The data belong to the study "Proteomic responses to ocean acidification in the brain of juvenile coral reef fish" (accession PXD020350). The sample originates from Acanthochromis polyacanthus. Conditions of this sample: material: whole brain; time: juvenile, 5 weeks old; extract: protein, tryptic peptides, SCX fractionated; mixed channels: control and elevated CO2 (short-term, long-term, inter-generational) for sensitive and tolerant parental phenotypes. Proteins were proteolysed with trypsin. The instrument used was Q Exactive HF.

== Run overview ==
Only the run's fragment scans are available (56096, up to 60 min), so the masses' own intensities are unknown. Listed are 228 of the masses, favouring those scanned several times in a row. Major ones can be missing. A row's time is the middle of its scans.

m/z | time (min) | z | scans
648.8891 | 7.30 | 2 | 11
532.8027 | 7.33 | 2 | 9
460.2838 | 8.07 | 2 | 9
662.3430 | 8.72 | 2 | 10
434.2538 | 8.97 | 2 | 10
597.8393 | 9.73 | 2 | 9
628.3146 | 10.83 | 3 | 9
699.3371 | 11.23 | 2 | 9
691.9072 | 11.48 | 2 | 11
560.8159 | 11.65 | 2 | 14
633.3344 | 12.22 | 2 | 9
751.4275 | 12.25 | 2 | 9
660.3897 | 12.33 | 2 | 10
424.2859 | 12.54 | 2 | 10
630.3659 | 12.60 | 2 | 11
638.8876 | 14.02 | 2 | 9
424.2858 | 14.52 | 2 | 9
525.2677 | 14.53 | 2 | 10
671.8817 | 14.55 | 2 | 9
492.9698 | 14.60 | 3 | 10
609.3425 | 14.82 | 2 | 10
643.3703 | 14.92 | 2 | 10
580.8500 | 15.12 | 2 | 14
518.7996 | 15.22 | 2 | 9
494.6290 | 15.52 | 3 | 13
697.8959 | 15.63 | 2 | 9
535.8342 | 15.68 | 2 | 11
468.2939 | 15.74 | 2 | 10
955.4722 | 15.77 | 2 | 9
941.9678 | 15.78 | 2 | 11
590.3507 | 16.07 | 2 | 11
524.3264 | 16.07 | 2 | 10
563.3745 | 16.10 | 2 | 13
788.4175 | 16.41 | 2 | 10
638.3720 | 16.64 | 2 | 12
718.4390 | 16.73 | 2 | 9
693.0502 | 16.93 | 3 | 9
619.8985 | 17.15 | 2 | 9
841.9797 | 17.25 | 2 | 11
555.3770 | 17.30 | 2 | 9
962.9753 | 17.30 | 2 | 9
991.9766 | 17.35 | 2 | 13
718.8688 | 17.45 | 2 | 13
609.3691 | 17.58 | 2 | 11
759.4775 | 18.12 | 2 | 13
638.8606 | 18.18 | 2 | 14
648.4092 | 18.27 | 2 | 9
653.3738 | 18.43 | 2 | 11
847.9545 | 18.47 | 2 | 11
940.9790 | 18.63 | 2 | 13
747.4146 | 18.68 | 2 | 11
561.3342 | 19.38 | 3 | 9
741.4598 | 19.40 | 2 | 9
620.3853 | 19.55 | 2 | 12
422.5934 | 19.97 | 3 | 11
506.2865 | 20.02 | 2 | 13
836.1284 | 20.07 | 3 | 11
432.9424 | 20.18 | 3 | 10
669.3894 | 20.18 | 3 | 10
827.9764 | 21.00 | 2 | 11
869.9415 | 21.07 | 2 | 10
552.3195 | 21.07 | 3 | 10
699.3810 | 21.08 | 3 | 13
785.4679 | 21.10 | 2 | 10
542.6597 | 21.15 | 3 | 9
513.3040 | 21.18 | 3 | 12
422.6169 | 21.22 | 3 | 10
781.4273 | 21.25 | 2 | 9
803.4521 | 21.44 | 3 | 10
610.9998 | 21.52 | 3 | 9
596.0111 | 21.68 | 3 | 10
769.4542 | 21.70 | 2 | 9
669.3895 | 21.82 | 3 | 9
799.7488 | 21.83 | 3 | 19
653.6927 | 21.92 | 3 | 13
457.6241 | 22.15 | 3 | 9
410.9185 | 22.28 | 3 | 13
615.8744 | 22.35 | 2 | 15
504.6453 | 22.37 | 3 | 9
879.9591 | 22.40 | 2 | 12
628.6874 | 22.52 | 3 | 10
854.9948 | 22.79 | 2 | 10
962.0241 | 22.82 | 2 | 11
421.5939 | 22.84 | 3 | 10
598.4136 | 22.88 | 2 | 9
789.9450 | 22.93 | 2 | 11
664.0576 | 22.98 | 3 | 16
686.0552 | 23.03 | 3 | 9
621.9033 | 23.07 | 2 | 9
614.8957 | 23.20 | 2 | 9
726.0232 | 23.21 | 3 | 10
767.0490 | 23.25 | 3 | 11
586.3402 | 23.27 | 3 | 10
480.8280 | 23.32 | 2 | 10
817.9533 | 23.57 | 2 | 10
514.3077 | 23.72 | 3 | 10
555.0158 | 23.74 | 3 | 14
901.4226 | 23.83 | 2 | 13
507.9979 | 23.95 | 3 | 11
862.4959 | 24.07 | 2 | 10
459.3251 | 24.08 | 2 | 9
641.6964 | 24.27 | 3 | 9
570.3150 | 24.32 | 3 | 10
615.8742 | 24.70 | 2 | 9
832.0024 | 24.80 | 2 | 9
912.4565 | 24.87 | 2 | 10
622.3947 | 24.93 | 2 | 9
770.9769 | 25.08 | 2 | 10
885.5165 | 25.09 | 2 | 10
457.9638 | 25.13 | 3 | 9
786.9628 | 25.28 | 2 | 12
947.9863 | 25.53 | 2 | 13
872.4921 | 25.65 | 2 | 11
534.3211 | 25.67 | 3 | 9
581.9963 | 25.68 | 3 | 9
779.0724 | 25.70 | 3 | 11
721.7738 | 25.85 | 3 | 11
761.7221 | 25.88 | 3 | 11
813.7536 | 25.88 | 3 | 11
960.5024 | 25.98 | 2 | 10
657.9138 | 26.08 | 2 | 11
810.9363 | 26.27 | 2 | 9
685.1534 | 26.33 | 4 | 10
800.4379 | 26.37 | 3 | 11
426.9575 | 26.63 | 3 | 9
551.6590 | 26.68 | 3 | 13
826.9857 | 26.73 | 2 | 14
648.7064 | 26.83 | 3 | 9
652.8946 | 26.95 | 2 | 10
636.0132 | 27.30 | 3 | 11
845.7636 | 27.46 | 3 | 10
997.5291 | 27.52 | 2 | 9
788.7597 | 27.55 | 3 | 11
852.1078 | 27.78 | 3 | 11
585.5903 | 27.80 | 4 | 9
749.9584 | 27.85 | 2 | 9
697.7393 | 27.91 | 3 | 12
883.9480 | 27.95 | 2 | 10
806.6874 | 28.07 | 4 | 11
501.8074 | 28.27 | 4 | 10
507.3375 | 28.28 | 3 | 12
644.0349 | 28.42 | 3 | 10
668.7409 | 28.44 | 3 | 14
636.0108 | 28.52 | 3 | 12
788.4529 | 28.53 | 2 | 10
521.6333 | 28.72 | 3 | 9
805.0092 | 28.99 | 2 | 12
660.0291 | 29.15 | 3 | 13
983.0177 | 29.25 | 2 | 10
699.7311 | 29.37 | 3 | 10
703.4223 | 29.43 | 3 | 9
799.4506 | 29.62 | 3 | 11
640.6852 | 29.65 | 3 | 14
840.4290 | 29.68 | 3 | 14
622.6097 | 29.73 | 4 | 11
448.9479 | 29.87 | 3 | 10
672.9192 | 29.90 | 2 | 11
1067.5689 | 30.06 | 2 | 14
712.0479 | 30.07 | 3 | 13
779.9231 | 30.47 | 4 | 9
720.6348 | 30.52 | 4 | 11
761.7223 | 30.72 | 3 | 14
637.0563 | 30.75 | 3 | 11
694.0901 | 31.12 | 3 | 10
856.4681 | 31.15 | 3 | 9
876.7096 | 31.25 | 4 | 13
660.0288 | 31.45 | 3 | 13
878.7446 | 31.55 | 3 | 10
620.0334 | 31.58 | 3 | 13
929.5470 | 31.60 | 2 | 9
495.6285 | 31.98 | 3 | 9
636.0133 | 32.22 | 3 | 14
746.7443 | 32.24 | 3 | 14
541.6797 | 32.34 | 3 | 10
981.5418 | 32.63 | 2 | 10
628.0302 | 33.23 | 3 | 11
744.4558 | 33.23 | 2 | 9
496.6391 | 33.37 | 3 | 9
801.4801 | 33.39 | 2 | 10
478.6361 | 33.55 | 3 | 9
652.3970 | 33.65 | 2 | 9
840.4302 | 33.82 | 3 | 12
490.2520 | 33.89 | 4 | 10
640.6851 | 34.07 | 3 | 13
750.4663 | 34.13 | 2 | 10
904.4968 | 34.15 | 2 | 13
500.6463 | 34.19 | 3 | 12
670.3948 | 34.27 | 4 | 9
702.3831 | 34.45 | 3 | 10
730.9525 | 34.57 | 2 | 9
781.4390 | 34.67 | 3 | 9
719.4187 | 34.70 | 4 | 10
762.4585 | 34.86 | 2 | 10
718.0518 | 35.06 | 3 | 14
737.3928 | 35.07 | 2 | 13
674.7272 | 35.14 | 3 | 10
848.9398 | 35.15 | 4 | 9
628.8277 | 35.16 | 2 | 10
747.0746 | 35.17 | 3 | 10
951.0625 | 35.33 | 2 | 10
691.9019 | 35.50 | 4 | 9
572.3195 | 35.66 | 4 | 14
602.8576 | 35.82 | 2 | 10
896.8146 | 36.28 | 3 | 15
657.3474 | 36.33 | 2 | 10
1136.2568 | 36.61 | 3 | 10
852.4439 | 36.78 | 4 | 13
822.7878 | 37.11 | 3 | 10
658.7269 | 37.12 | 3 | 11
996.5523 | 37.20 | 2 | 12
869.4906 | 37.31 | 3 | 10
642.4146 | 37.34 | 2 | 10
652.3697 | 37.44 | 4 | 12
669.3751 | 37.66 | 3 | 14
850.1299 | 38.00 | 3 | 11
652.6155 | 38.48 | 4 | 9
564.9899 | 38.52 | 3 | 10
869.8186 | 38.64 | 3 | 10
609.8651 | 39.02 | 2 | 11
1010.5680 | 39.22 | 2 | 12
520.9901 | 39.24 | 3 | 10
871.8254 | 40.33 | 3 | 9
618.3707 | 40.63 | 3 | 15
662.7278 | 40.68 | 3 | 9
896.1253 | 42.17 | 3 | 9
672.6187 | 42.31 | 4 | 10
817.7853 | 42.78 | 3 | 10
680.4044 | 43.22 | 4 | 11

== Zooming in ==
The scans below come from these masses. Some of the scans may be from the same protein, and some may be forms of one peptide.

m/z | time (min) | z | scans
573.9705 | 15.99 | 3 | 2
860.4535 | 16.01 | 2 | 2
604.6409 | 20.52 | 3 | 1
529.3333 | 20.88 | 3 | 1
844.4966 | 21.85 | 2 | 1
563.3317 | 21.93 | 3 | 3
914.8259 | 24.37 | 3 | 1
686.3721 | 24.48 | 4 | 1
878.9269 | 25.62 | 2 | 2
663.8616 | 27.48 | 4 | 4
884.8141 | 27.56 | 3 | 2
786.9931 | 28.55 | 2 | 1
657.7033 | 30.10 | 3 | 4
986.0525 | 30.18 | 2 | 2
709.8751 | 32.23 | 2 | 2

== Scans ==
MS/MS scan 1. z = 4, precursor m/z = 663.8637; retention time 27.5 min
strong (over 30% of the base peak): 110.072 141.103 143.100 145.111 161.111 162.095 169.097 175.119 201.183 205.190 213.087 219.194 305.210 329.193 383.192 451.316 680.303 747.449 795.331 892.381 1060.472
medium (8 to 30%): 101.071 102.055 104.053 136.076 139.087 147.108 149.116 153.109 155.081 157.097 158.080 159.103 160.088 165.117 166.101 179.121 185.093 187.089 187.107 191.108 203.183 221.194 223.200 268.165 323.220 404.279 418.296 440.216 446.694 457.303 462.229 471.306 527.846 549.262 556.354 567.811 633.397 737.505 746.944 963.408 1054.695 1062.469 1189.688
Plausible peptides:
1. (itraq8)-K(itraq8)GFIGPGIDVPAPDMSTGER (firm)
Assigned peaks:
y8	892.38
y10	1060.47
b9^2	747.45
y6	680.30
y1	175.12
cleaved tag	305.21
y7	795.33
int PGID	383.19
y8^2	446.69
y5	549.26
b5^2	556.35
b7^2	633.40
y9	963.41
b4^2	527.85
b3^2	471.31
b4	1054.70
b1	737.51
Imm-E	102.06
int IGP	268.17
Imm-M	104.05
y4	462.23

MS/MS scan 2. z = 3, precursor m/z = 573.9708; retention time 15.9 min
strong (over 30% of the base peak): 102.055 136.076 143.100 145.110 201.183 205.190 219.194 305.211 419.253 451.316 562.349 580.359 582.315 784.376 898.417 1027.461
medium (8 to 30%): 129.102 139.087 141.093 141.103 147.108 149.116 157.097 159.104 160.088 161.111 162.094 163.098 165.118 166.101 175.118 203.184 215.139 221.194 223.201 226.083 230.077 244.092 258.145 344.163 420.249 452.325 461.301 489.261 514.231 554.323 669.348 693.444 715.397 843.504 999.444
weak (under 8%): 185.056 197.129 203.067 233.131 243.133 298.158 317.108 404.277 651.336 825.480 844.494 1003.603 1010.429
Plausible peptides:
1. (itraq8)-NYSDNELEK(itraq8) (firm)
Assigned peaks:
y1	451.32
b1	419.25
y2	580.36
b6	1027.46
Imm-Y	136.08
b2	582.32
Imm-E	102.06
b4	784.38
y2-H2O	562.35
b5	898.42
cleaved tag	305.21
y3	693.44
a2	554.32
b3	669.35
y8^2	651.34
b6-NH3	1010.43
int SDN	317.11

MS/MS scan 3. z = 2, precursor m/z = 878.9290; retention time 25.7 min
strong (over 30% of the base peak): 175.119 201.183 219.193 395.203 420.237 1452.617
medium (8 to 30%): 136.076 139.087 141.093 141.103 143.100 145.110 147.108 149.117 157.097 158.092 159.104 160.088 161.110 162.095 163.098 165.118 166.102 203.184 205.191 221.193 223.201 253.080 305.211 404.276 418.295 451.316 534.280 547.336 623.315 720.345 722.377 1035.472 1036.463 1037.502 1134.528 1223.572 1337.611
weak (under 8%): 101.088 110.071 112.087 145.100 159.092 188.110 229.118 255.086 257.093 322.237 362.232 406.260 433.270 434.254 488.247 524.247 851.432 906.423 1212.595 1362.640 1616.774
Plausible peptides:
1. (itraq8)-DNGEWEVVEGYR (firm)
Assigned peaks:
b1	420.24
y1	175.12
y3	395.20
cleaved tag	305.21
y11	1337.61
Imm-Y	136.08
b4	720.35
y8	1037.50
b6	1035.47
y6	722.38
y1-NH3	158.09
b2	534.28
y5	623.32
y10	1223.57
b7	1134.53
y7	851.43
y4	524.25
b5	906.42
Imm-W	159.09
b9	1362.64
Imm-R-NH3	112.09

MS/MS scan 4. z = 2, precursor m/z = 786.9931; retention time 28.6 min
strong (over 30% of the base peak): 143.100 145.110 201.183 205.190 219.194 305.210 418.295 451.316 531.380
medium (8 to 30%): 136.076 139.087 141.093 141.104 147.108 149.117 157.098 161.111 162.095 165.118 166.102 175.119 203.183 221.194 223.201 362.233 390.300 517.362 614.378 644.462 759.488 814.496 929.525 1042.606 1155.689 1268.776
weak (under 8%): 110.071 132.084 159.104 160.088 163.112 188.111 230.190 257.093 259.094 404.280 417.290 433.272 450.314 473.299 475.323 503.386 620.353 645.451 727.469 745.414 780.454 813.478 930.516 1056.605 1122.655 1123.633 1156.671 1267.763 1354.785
Plausible peptides:
1. (itraq8)-IILDYISK(itraq8) (firm)
Assigned peaks:
b1	418.30
y1	451.32
b2	531.38
cleaved tag	305.21
y4	814.50
y5	929.53
b4	759.49
b3	644.46
a1	390.30
Imm-Y	136.08
y6	1042.61
y7	1155.69
a2	503.39

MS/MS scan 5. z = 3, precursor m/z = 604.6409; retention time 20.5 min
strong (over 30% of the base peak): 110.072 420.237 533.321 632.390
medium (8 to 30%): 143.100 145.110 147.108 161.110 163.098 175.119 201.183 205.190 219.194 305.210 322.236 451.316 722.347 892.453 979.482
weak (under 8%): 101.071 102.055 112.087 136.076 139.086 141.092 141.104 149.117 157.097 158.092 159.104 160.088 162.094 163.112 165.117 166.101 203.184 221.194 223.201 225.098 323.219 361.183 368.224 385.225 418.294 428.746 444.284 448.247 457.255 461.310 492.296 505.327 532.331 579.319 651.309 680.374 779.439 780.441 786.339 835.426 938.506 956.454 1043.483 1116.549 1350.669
Plausible peptides:
1. (itraq8)-DIVHSGLAYTM(ox)ER (good)
Assigned peaks:
Imm-H	110.07
b1	420.24
b3	632.39
b2	533.32
y1	175.12
y9-CH4SO	979.48
y8-CH4SO	892.45
y6-CH4SO	722.35
cleaved tag	305.21
Imm-Y	136.08
y5-CH4SO	651.31
y1-NH3	158.09
int HS	225.10
a2	505.33
Imm-R-NH3	112.09
b4^2	385.23
b6-H2O^2	448.25
y9	1043.48
y7-CH4SO	835.43
Imm-E	102.06
y6	786.34
b6^2	457.26
b5^2	428.75
y8	956.45

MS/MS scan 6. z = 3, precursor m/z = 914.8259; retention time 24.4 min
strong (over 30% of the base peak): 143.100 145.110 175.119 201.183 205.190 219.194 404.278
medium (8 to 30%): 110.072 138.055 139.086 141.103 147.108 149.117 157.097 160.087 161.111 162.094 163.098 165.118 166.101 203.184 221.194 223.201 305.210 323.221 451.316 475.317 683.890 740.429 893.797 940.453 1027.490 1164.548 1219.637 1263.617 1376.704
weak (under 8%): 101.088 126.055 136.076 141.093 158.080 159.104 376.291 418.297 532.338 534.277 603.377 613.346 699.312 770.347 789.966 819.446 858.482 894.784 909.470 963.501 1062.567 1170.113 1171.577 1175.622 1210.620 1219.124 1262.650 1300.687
Plausible peptides:
1. (itraq8)-VAGASEK(itraq8)DIVHSGLAYTMER (firm)
Assigned peaks:
b1	404.28
y1	175.12
Imm-H	110.07
cleaved tag	305.21
y9	1027.49
y10	1164.55
b8^2	683.89
b2	475.32
y8	940.45
b9^2	740.43
y11	1263.62
y12	1376.70
y19^2	1170.11
a1	376.29
Imm-Y	136.08
b4	603.38
y6	770.35
b10^2	789.97
b3	532.34
y5	699.31
b6	819.45
b11^2	858.48

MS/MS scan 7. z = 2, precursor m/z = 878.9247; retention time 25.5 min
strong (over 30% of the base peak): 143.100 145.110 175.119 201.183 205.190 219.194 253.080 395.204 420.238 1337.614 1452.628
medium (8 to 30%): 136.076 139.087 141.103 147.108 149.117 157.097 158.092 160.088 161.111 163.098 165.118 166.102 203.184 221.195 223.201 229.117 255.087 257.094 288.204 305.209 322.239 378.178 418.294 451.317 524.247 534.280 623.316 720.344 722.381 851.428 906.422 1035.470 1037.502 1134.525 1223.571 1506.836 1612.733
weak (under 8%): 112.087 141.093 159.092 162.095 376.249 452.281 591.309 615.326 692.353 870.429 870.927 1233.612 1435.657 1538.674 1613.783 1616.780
The same precursor as scan 3 and at about the same time. Recurring here: that scan's y3, y4, y5, y6, y7, y8, y10 and y11.
Plausible peptides:
1. (itraq8)-DNGEWEVVEGYR (firm)
Assigned peaks:
b1	420.24
y1	175.12
y3	395.20
y11	1337.61
b6	1035.47
y8	1037.50
b4	720.34
y6	722.38
Imm-Y	136.08
b2	534.28
y10	1223.57
y1-NH3	158.09
b7	1134.53
y4	524.25
y5	623.32
b5	906.42
y7	851.43
y3-NH3	378.18
b3	591.31
a4	692.35
parent-NH3^2 M+1	870.93
Imm-R-NH3	112.09
b8	1233.61
Imm-W	159.09
parent-NH3^2	870.43

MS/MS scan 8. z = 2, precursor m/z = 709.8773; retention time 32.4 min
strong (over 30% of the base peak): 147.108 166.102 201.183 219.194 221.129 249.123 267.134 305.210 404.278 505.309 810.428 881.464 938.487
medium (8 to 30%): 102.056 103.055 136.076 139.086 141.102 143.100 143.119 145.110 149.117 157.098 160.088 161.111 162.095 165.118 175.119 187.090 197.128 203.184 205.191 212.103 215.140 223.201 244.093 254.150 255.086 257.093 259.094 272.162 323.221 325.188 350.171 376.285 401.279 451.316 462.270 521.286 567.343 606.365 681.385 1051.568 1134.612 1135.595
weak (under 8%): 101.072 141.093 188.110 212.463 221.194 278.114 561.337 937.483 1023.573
Plausible peptides:
1. (itraq8)-VYNEAGLTFT (firm)
Assigned peaks:
b1	404.28
b6	938.49
y2-H2O	249.12
b4	810.43
y2	267.13
b5	881.46
cleaved tag	305.21
b3	681.39
b2	567.34
Imm-Y	136.08
int GLT-H2O	254.15
y3-H2O	350.17
b8-H2O	1134.61
b7	1051.57
y1-H2O	102.06
a1	376.29
int GLT	272.16
b8-NH3	1135.60
a7	1023.57

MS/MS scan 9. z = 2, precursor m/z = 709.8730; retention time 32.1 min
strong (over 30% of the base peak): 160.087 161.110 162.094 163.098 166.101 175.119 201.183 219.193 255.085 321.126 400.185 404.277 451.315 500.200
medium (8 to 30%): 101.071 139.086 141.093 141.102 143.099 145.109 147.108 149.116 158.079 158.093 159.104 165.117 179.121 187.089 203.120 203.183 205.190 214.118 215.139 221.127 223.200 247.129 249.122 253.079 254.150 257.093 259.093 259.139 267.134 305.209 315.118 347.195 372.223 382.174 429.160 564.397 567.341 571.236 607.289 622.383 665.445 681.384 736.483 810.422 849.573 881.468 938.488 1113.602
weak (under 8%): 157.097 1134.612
The same precursor as scan 8 and at about the same time. Shared peaks include scan 8's b1, b2, b3, b4, b5, b6 and y2.
Plausible peptides:
1. (itraq8)-VYNEAGLTFT (good)
Assigned peaks:
b1	404.28
b6	938.49
cleaved tag	305.21
y2-H2O	249.12
b4	810.42
y2	267.13
b5	881.47
b3	681.38
b2	567.34
b8-H2O	1134.61

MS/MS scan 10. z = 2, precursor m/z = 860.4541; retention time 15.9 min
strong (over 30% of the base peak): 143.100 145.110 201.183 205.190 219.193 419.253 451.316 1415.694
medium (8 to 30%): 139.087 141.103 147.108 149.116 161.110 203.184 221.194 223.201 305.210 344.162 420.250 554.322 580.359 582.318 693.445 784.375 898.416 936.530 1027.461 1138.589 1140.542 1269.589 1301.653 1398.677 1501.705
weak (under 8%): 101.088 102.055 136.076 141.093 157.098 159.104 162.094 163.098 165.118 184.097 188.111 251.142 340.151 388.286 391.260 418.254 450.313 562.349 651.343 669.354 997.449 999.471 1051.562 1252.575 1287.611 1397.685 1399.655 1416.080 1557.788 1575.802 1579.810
The same neutral mass as scan 2, at another charge and at about the same time. Recurring here: scan 2's b2, b3, b4, b5, b6, y1, y2 and y3.
Plausible peptides:
1. (itraq8)-NYSDNELEK(itraq8) (firm)
Assigned peaks:
b1	419.25
y1	451.32
b4	784.38
b6	1027.46
b2	582.32
a2	554.32
y2	580.36
cleaved tag	305.21
b8	1269.59
b7	1140.54
b5	898.42
y5	936.53
y7	1138.59
y3	693.45
y8	1301.65
b3	669.35
a6	999.47
b8-NH3	1252.58
y6	1051.56
Imm-Y	136.08
Imm-E	102.06
y2-H2O	562.35
a1	391.26

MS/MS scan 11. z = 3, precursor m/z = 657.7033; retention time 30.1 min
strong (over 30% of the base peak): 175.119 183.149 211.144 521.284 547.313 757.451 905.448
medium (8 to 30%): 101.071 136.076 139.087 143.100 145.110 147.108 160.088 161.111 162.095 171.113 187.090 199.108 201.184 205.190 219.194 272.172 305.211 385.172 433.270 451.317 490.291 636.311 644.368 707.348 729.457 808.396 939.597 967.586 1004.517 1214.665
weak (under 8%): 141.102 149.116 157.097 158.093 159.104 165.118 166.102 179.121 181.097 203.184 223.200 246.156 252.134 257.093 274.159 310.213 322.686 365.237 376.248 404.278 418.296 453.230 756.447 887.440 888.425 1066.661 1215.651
Plausible peptides:
1. (itraq8)-QGGPIPIVPTADFQAR (firm)
Assigned peaks:
y8	905.45
b5	757.45
int PI-CO	183.15
b3	547.31
int PI	211.14
y4	521.28
y1	175.12
a5	729.46
y7	808.40
b1	433.27
b7	967.59
y6	707.35
int PT-CO	171.11
cleaved tag	305.21
y5	636.31
b4	644.37
int PTAD	385.17
y9	1004.52
int PT	199.11
a7	939.60
Imm-Q	101.07
y11	1214.67
b2	490.29
int PT-H2O	181.10
int PIV	310.21
y8-NH3	888.43
y8-H2O	887.44
y1-NH3	158.09
b8	1066.66
y2	246.16
y8^2	453.23

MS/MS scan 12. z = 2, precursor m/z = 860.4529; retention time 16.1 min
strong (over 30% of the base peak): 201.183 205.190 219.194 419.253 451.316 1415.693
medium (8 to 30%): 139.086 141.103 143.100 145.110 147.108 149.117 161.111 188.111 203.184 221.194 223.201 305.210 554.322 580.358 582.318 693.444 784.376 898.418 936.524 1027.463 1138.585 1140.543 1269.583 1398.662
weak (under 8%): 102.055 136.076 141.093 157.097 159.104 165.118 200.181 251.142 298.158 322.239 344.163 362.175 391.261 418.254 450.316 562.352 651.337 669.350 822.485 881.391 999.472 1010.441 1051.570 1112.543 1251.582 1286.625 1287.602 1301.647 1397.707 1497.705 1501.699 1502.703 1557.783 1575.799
Same neutral mass as scan 2, at another charge and at about the same time. The peaks in common include that scan's b3, b4, b5, b6, y1, y2, y3 and y8^2.
Plausible peptides:
1. (itraq8)-NYSDNELEK(itraq8) (firm)
Assigned peaks:
b1	419.25
y1	451.32
b4	784.38
b6	1027.46
b2	582.32
a2	554.32
cleaved tag	305.21
b7	1140.54
b8	1269.58
y2	580.36
b5	898.42
y3	693.44
y5	936.52
y7	1138.59
y8	1301.65
b3	669.35
Imm-Y	136.08
a6	999.47
a1	391.26
b8-H2O	1251.58
Imm-E	102.06
a7	1112.54
y4	822.49
b6-NH3	1010.44
b5-NH3	881.39
y2-H2O	562.35
y8^2	651.34

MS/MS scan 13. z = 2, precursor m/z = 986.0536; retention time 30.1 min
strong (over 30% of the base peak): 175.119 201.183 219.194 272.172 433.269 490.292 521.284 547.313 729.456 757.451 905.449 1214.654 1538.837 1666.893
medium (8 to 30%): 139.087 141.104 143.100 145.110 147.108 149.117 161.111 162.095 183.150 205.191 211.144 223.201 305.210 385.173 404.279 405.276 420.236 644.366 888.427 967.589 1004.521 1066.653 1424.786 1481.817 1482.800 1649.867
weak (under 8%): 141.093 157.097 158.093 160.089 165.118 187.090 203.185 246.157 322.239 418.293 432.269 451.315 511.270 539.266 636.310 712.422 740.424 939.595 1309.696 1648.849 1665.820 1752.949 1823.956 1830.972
Same neutral mass as scan 11, at another charge and at about the same time. Recurring here: that scan's b8, y1, y2, y4, y5, y8, y9 and y11.
Plausible peptides:
1. (itraq8)-QGGPIPIVPTADFQAR (firm)
Assigned peaks:
b1	433.27
y11	1214.65
y4	521.28
y8	905.45
b5	757.45
a5	729.46
b3	547.31
y1	175.12
y15	1538.84
b2	490.29
cleaved tag	305.21
b7	967.59
y13	1424.79
b8	1066.65
y9	1004.52
a1	405.28
b4	644.37
y14	1481.82
int PTAD	385.17
int PI-CO	183.15
y8-NH3	888.43
int PI	211.14
a7	939.60
y2	246.16
y1-NH3	158.09
y5	636.31
b5-NH3	740.42

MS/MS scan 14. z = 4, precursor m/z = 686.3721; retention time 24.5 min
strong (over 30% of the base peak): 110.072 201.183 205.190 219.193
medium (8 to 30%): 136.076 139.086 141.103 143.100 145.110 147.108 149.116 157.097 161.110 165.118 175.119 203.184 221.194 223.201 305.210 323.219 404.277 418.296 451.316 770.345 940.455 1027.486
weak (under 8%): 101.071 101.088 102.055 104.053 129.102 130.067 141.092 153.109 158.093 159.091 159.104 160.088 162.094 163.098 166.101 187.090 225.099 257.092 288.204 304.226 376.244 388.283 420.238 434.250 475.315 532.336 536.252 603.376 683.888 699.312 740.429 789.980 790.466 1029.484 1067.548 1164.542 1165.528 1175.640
Same neutral mass as scan 6, in a different charge state and at about the same time. Shared peaks include scan 6's b9^2, b10^2, y1, y5, y6, y8, y9 and y10.
Plausible peptides:
1. (itraq8)-VAGASEK(itraq8)DIVHSGLAYTMER (firm)
Assigned peaks:
Imm-H	110.07
y1	175.12
cleaved tag	305.21
y9	1027.49
b1	404.28
Imm-Y	136.08
y8	940.46
y6	770.35
y5	699.31
b8^2	683.89
b3	532.34
y10	1164.54
b2	475.32
Imm-M	104.05
y4	536.25
Imm-E	102.06
b10^2	789.98
b4	603.38
b9^2	740.43
y1-NH3	158.09

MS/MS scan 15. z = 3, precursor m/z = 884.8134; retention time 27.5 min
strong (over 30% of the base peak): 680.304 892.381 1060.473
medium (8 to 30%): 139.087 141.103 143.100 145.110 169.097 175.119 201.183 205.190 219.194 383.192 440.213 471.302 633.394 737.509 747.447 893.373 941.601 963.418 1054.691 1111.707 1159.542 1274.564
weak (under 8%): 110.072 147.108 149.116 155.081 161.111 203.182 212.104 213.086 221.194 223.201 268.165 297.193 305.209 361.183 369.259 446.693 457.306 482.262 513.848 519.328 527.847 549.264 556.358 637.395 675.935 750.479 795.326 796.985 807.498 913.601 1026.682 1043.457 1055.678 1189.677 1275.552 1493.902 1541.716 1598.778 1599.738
Same neutral mass as scan 1, in a different charge state and at about the same time. Recurring here: that scan's y1, y5, y6, y7, y8, y8^2, y9 and y10.
Plausible peptides:
1. (itraq8)-K(itraq8)GFIGPGIDVPAPDMSTGER (firm)
Assigned peaks:
y10	1060.47
y6	680.30
y8	892.38
b9^2	747.45
y11	1159.54
int PA-CO	141.10
int PGID	383.19
y1	175.12
y12	1274.56
b1	737.51
int PA	169.10
b5	1111.71
b3	941.60
b4	1054.69
y9	963.42
b7^2	633.39
b3^2	471.30
b4^2	527.85
y5	549.26
int PD	213.09
b9	1493.90
b5^2	556.36
y15	1541.72
y10-NH3	1043.46
int GP	155.08
int GPG	212.10
y7	795.33
b1^2	369.26
y8^2	446.69
a3	913.60
b10^2	796.99
int PGIDV	482.26
b4-NH3^2	519.33
int IGP	268.17
y3	361.18

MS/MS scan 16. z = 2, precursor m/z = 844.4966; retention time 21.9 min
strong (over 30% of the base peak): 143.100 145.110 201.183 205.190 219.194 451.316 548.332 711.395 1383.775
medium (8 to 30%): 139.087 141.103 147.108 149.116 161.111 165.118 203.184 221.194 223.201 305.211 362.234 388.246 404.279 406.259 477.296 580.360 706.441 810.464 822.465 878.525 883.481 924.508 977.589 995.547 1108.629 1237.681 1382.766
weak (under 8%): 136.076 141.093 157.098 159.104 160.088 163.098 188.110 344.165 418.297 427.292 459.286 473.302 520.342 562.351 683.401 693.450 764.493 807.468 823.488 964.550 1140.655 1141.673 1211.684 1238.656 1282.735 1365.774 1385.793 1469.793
Plausible peptides:
1. (itraq8)-TAAYVNAIEK(itraq8) (firm)
Assigned peaks:
y1	451.32
b3	548.33
b4	711.40
cleaved tag	305.21
b1	406.26
b2	477.30
b7	995.55
b5	810.46
y2	580.36
b6	924.51
y5	878.53
b8	1108.63
b9	1237.68
y6	977.59
b2-H2O	459.29
y3	693.45
y9	1282.74
a4	683.40
y4	764.49
a3	520.34
y7	1140.66
y2-H2O	562.35
y8	1211.68
Imm-Y	136.08

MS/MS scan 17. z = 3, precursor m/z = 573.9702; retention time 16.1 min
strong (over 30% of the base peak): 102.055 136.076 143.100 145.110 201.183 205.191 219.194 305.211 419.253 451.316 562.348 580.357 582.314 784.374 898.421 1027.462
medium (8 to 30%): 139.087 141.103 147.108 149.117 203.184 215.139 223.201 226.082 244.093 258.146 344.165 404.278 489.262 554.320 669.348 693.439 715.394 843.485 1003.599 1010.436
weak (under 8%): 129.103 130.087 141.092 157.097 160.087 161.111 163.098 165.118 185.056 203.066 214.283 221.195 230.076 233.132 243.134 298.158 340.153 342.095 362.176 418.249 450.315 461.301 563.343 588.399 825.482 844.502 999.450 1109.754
Same precursor as scan 2 and at about the same time. Shared peaks include scan 2's b2, b3, b4, b5, b6, y1, y2 and y3.
Plausible peptides:
1. (itraq8)-NYSDNELEK(itraq8) (firm)
Assigned peaks:
y1	451.32
b1	419.25
y2	580.36
Imm-Y	136.08
Imm-E	102.06
b6	1027.46
b2	582.31
b4	784.37
y2-H2O	562.35
cleaved tag	305.21
b5	898.42
a2	554.32
y3	693.44
int NE-H2O	226.08
int NE	244.09
b3	669.35
int EL-CO	215.14
b6-NH3	1010.44
int SD	203.07
int SD-H2O	185.06
int DN	230.08
int EL	243.13

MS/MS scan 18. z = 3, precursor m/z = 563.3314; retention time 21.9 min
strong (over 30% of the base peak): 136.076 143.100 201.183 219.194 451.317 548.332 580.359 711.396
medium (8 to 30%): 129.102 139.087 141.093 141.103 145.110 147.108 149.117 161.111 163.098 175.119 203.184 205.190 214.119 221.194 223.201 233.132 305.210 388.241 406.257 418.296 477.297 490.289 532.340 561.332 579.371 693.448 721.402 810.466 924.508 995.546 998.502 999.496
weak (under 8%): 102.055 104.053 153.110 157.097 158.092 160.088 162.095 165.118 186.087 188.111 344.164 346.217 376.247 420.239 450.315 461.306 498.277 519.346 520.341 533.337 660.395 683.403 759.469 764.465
The same neutral mass as scan 16, at another charge and at about the same time. The peaks in common include scan 16's b3, b4, b5, b6, b7, y1, y2 and y3.
Plausible peptides:
1. (itraq8)-TAAYVNAIEK(itraq8) (firm)
Assigned peaks:
Imm-Y	136.08
y1	451.32
b3	548.33
y2	580.36
b4	711.40
cleaved tag	305.21
b2	477.30
b1	406.26
y3	693.45
b5	810.47
b6	924.51
b7	995.55
Imm-E	102.06
a4	683.40
a3	520.34

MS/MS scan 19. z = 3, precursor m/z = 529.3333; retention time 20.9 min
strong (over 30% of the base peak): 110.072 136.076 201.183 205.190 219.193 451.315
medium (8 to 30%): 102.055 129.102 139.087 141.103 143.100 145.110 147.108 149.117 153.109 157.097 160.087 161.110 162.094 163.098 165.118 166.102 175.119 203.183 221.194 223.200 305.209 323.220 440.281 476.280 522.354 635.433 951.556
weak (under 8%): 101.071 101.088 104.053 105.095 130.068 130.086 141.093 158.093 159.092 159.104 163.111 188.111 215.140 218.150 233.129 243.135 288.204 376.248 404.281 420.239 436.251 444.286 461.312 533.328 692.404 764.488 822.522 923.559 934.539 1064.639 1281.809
Plausible peptides:
1. (itraq8)-RFTIELAK(itraq8) (firm)
Assigned peaks:
y1	451.32
y2	522.35
b5	951.56
b5^2	476.28
Imm-E	102.06
y3	635.43
b3-NH3	692.40
a5	923.56
b5-NH3	934.54
b1	461.31
b6	1064.64
y4	764.49
b4	822.52

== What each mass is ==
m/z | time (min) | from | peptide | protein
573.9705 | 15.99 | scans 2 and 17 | (itraq8)-NYSDNELEK(itraq8) | glutamate dehydrogenase [NAD(P)(+)] (A0A3Q1G075)
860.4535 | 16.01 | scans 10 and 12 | (itraq8)-NYSDNELEK(itraq8) | glutamate dehydrogenase [NAD(P)(+)] (A0A3Q1G075)
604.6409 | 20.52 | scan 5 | (itraq8)-DIVHSGLAYTM(ox)ER | glutamate dehydrogenase [NAD(P)(+)] (A0A3Q1G075)
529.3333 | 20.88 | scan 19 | (itraq8)-RFTIELAK(itraq8) | glutamate dehydrogenase [NAD(P)(+)] (A0A3Q1G075)
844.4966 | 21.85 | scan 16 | (itraq8)-TAAYVNAIEK(itraq8) | glutamate dehydrogenase [NAD(P)(+)] (A0A3Q1G075)
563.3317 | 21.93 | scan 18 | (itraq8)-TAAYVNAIEK(itraq8) | glutamate dehydrogenase [NAD(P)(+)] (A0A3Q1G075)
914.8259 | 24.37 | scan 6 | (itraq8)-VAGASEK(itraq8)DIVHSGLAYTMER | glutamate dehydrogenase [NAD(P)(+)] (A0A3Q1G075)
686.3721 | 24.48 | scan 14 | (itraq8)-VAGASEK(itraq8)DIVHSGLAYTMER | glutamate dehydrogenase [NAD(P)(+)] (A0A3Q1G075)
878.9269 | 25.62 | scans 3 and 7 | (itraq8)-DNGEWEVVEGYR | glutamate dehydrogenase [NAD(P)(+)] (A0A3Q1G075)
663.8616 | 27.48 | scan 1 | (itraq8)-K(itraq8)GFIGPGIDVPAPDMSTGER | glutamate dehydrogenase [NAD(P)(+)] (A0A3Q1G075)
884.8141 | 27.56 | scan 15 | (itraq8)-K(itraq8)GFIGPGIDVPAPDMSTGER | glutamate dehydrogenase [NAD(P)(+)] (A0A3Q1G075)
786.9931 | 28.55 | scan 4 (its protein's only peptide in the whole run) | (itraq8)-IILDYISK(itraq8) | S-acyl fatty acid synthase thioesterase, medium chain (A0A3Q1F2D0) (rests on one peptide)
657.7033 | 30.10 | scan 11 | (itraq8)-QGGPIPIVPTADFQAR | glutamate dehydrogenase [NAD(P)(+)] (A0A3Q1G075)
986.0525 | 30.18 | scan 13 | (itraq8)-QGGPIPIVPTADFQAR | glutamate dehydrogenase [NAD(P)(+)] (A0A3Q1G075)
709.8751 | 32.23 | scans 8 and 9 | (itraq8)-VYNEAGLTFT | glutamate dehydrogenase [NAD(P)(+)] (A0A3Q1G075)

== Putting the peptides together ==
- Scans 1, 2, 3, 5, 6, 7, 8, 9, 10, 11, 12, 13, 14, 15, 16, 17, 18 and 19: 9 peptides of glutamate dehydrogenase [NAD(P)(+)] (A0A3Q1G075). These scans cover residues 109-120, 176-184, 188-215, 465-500, 520-529 and 533-542 of its 542 residues.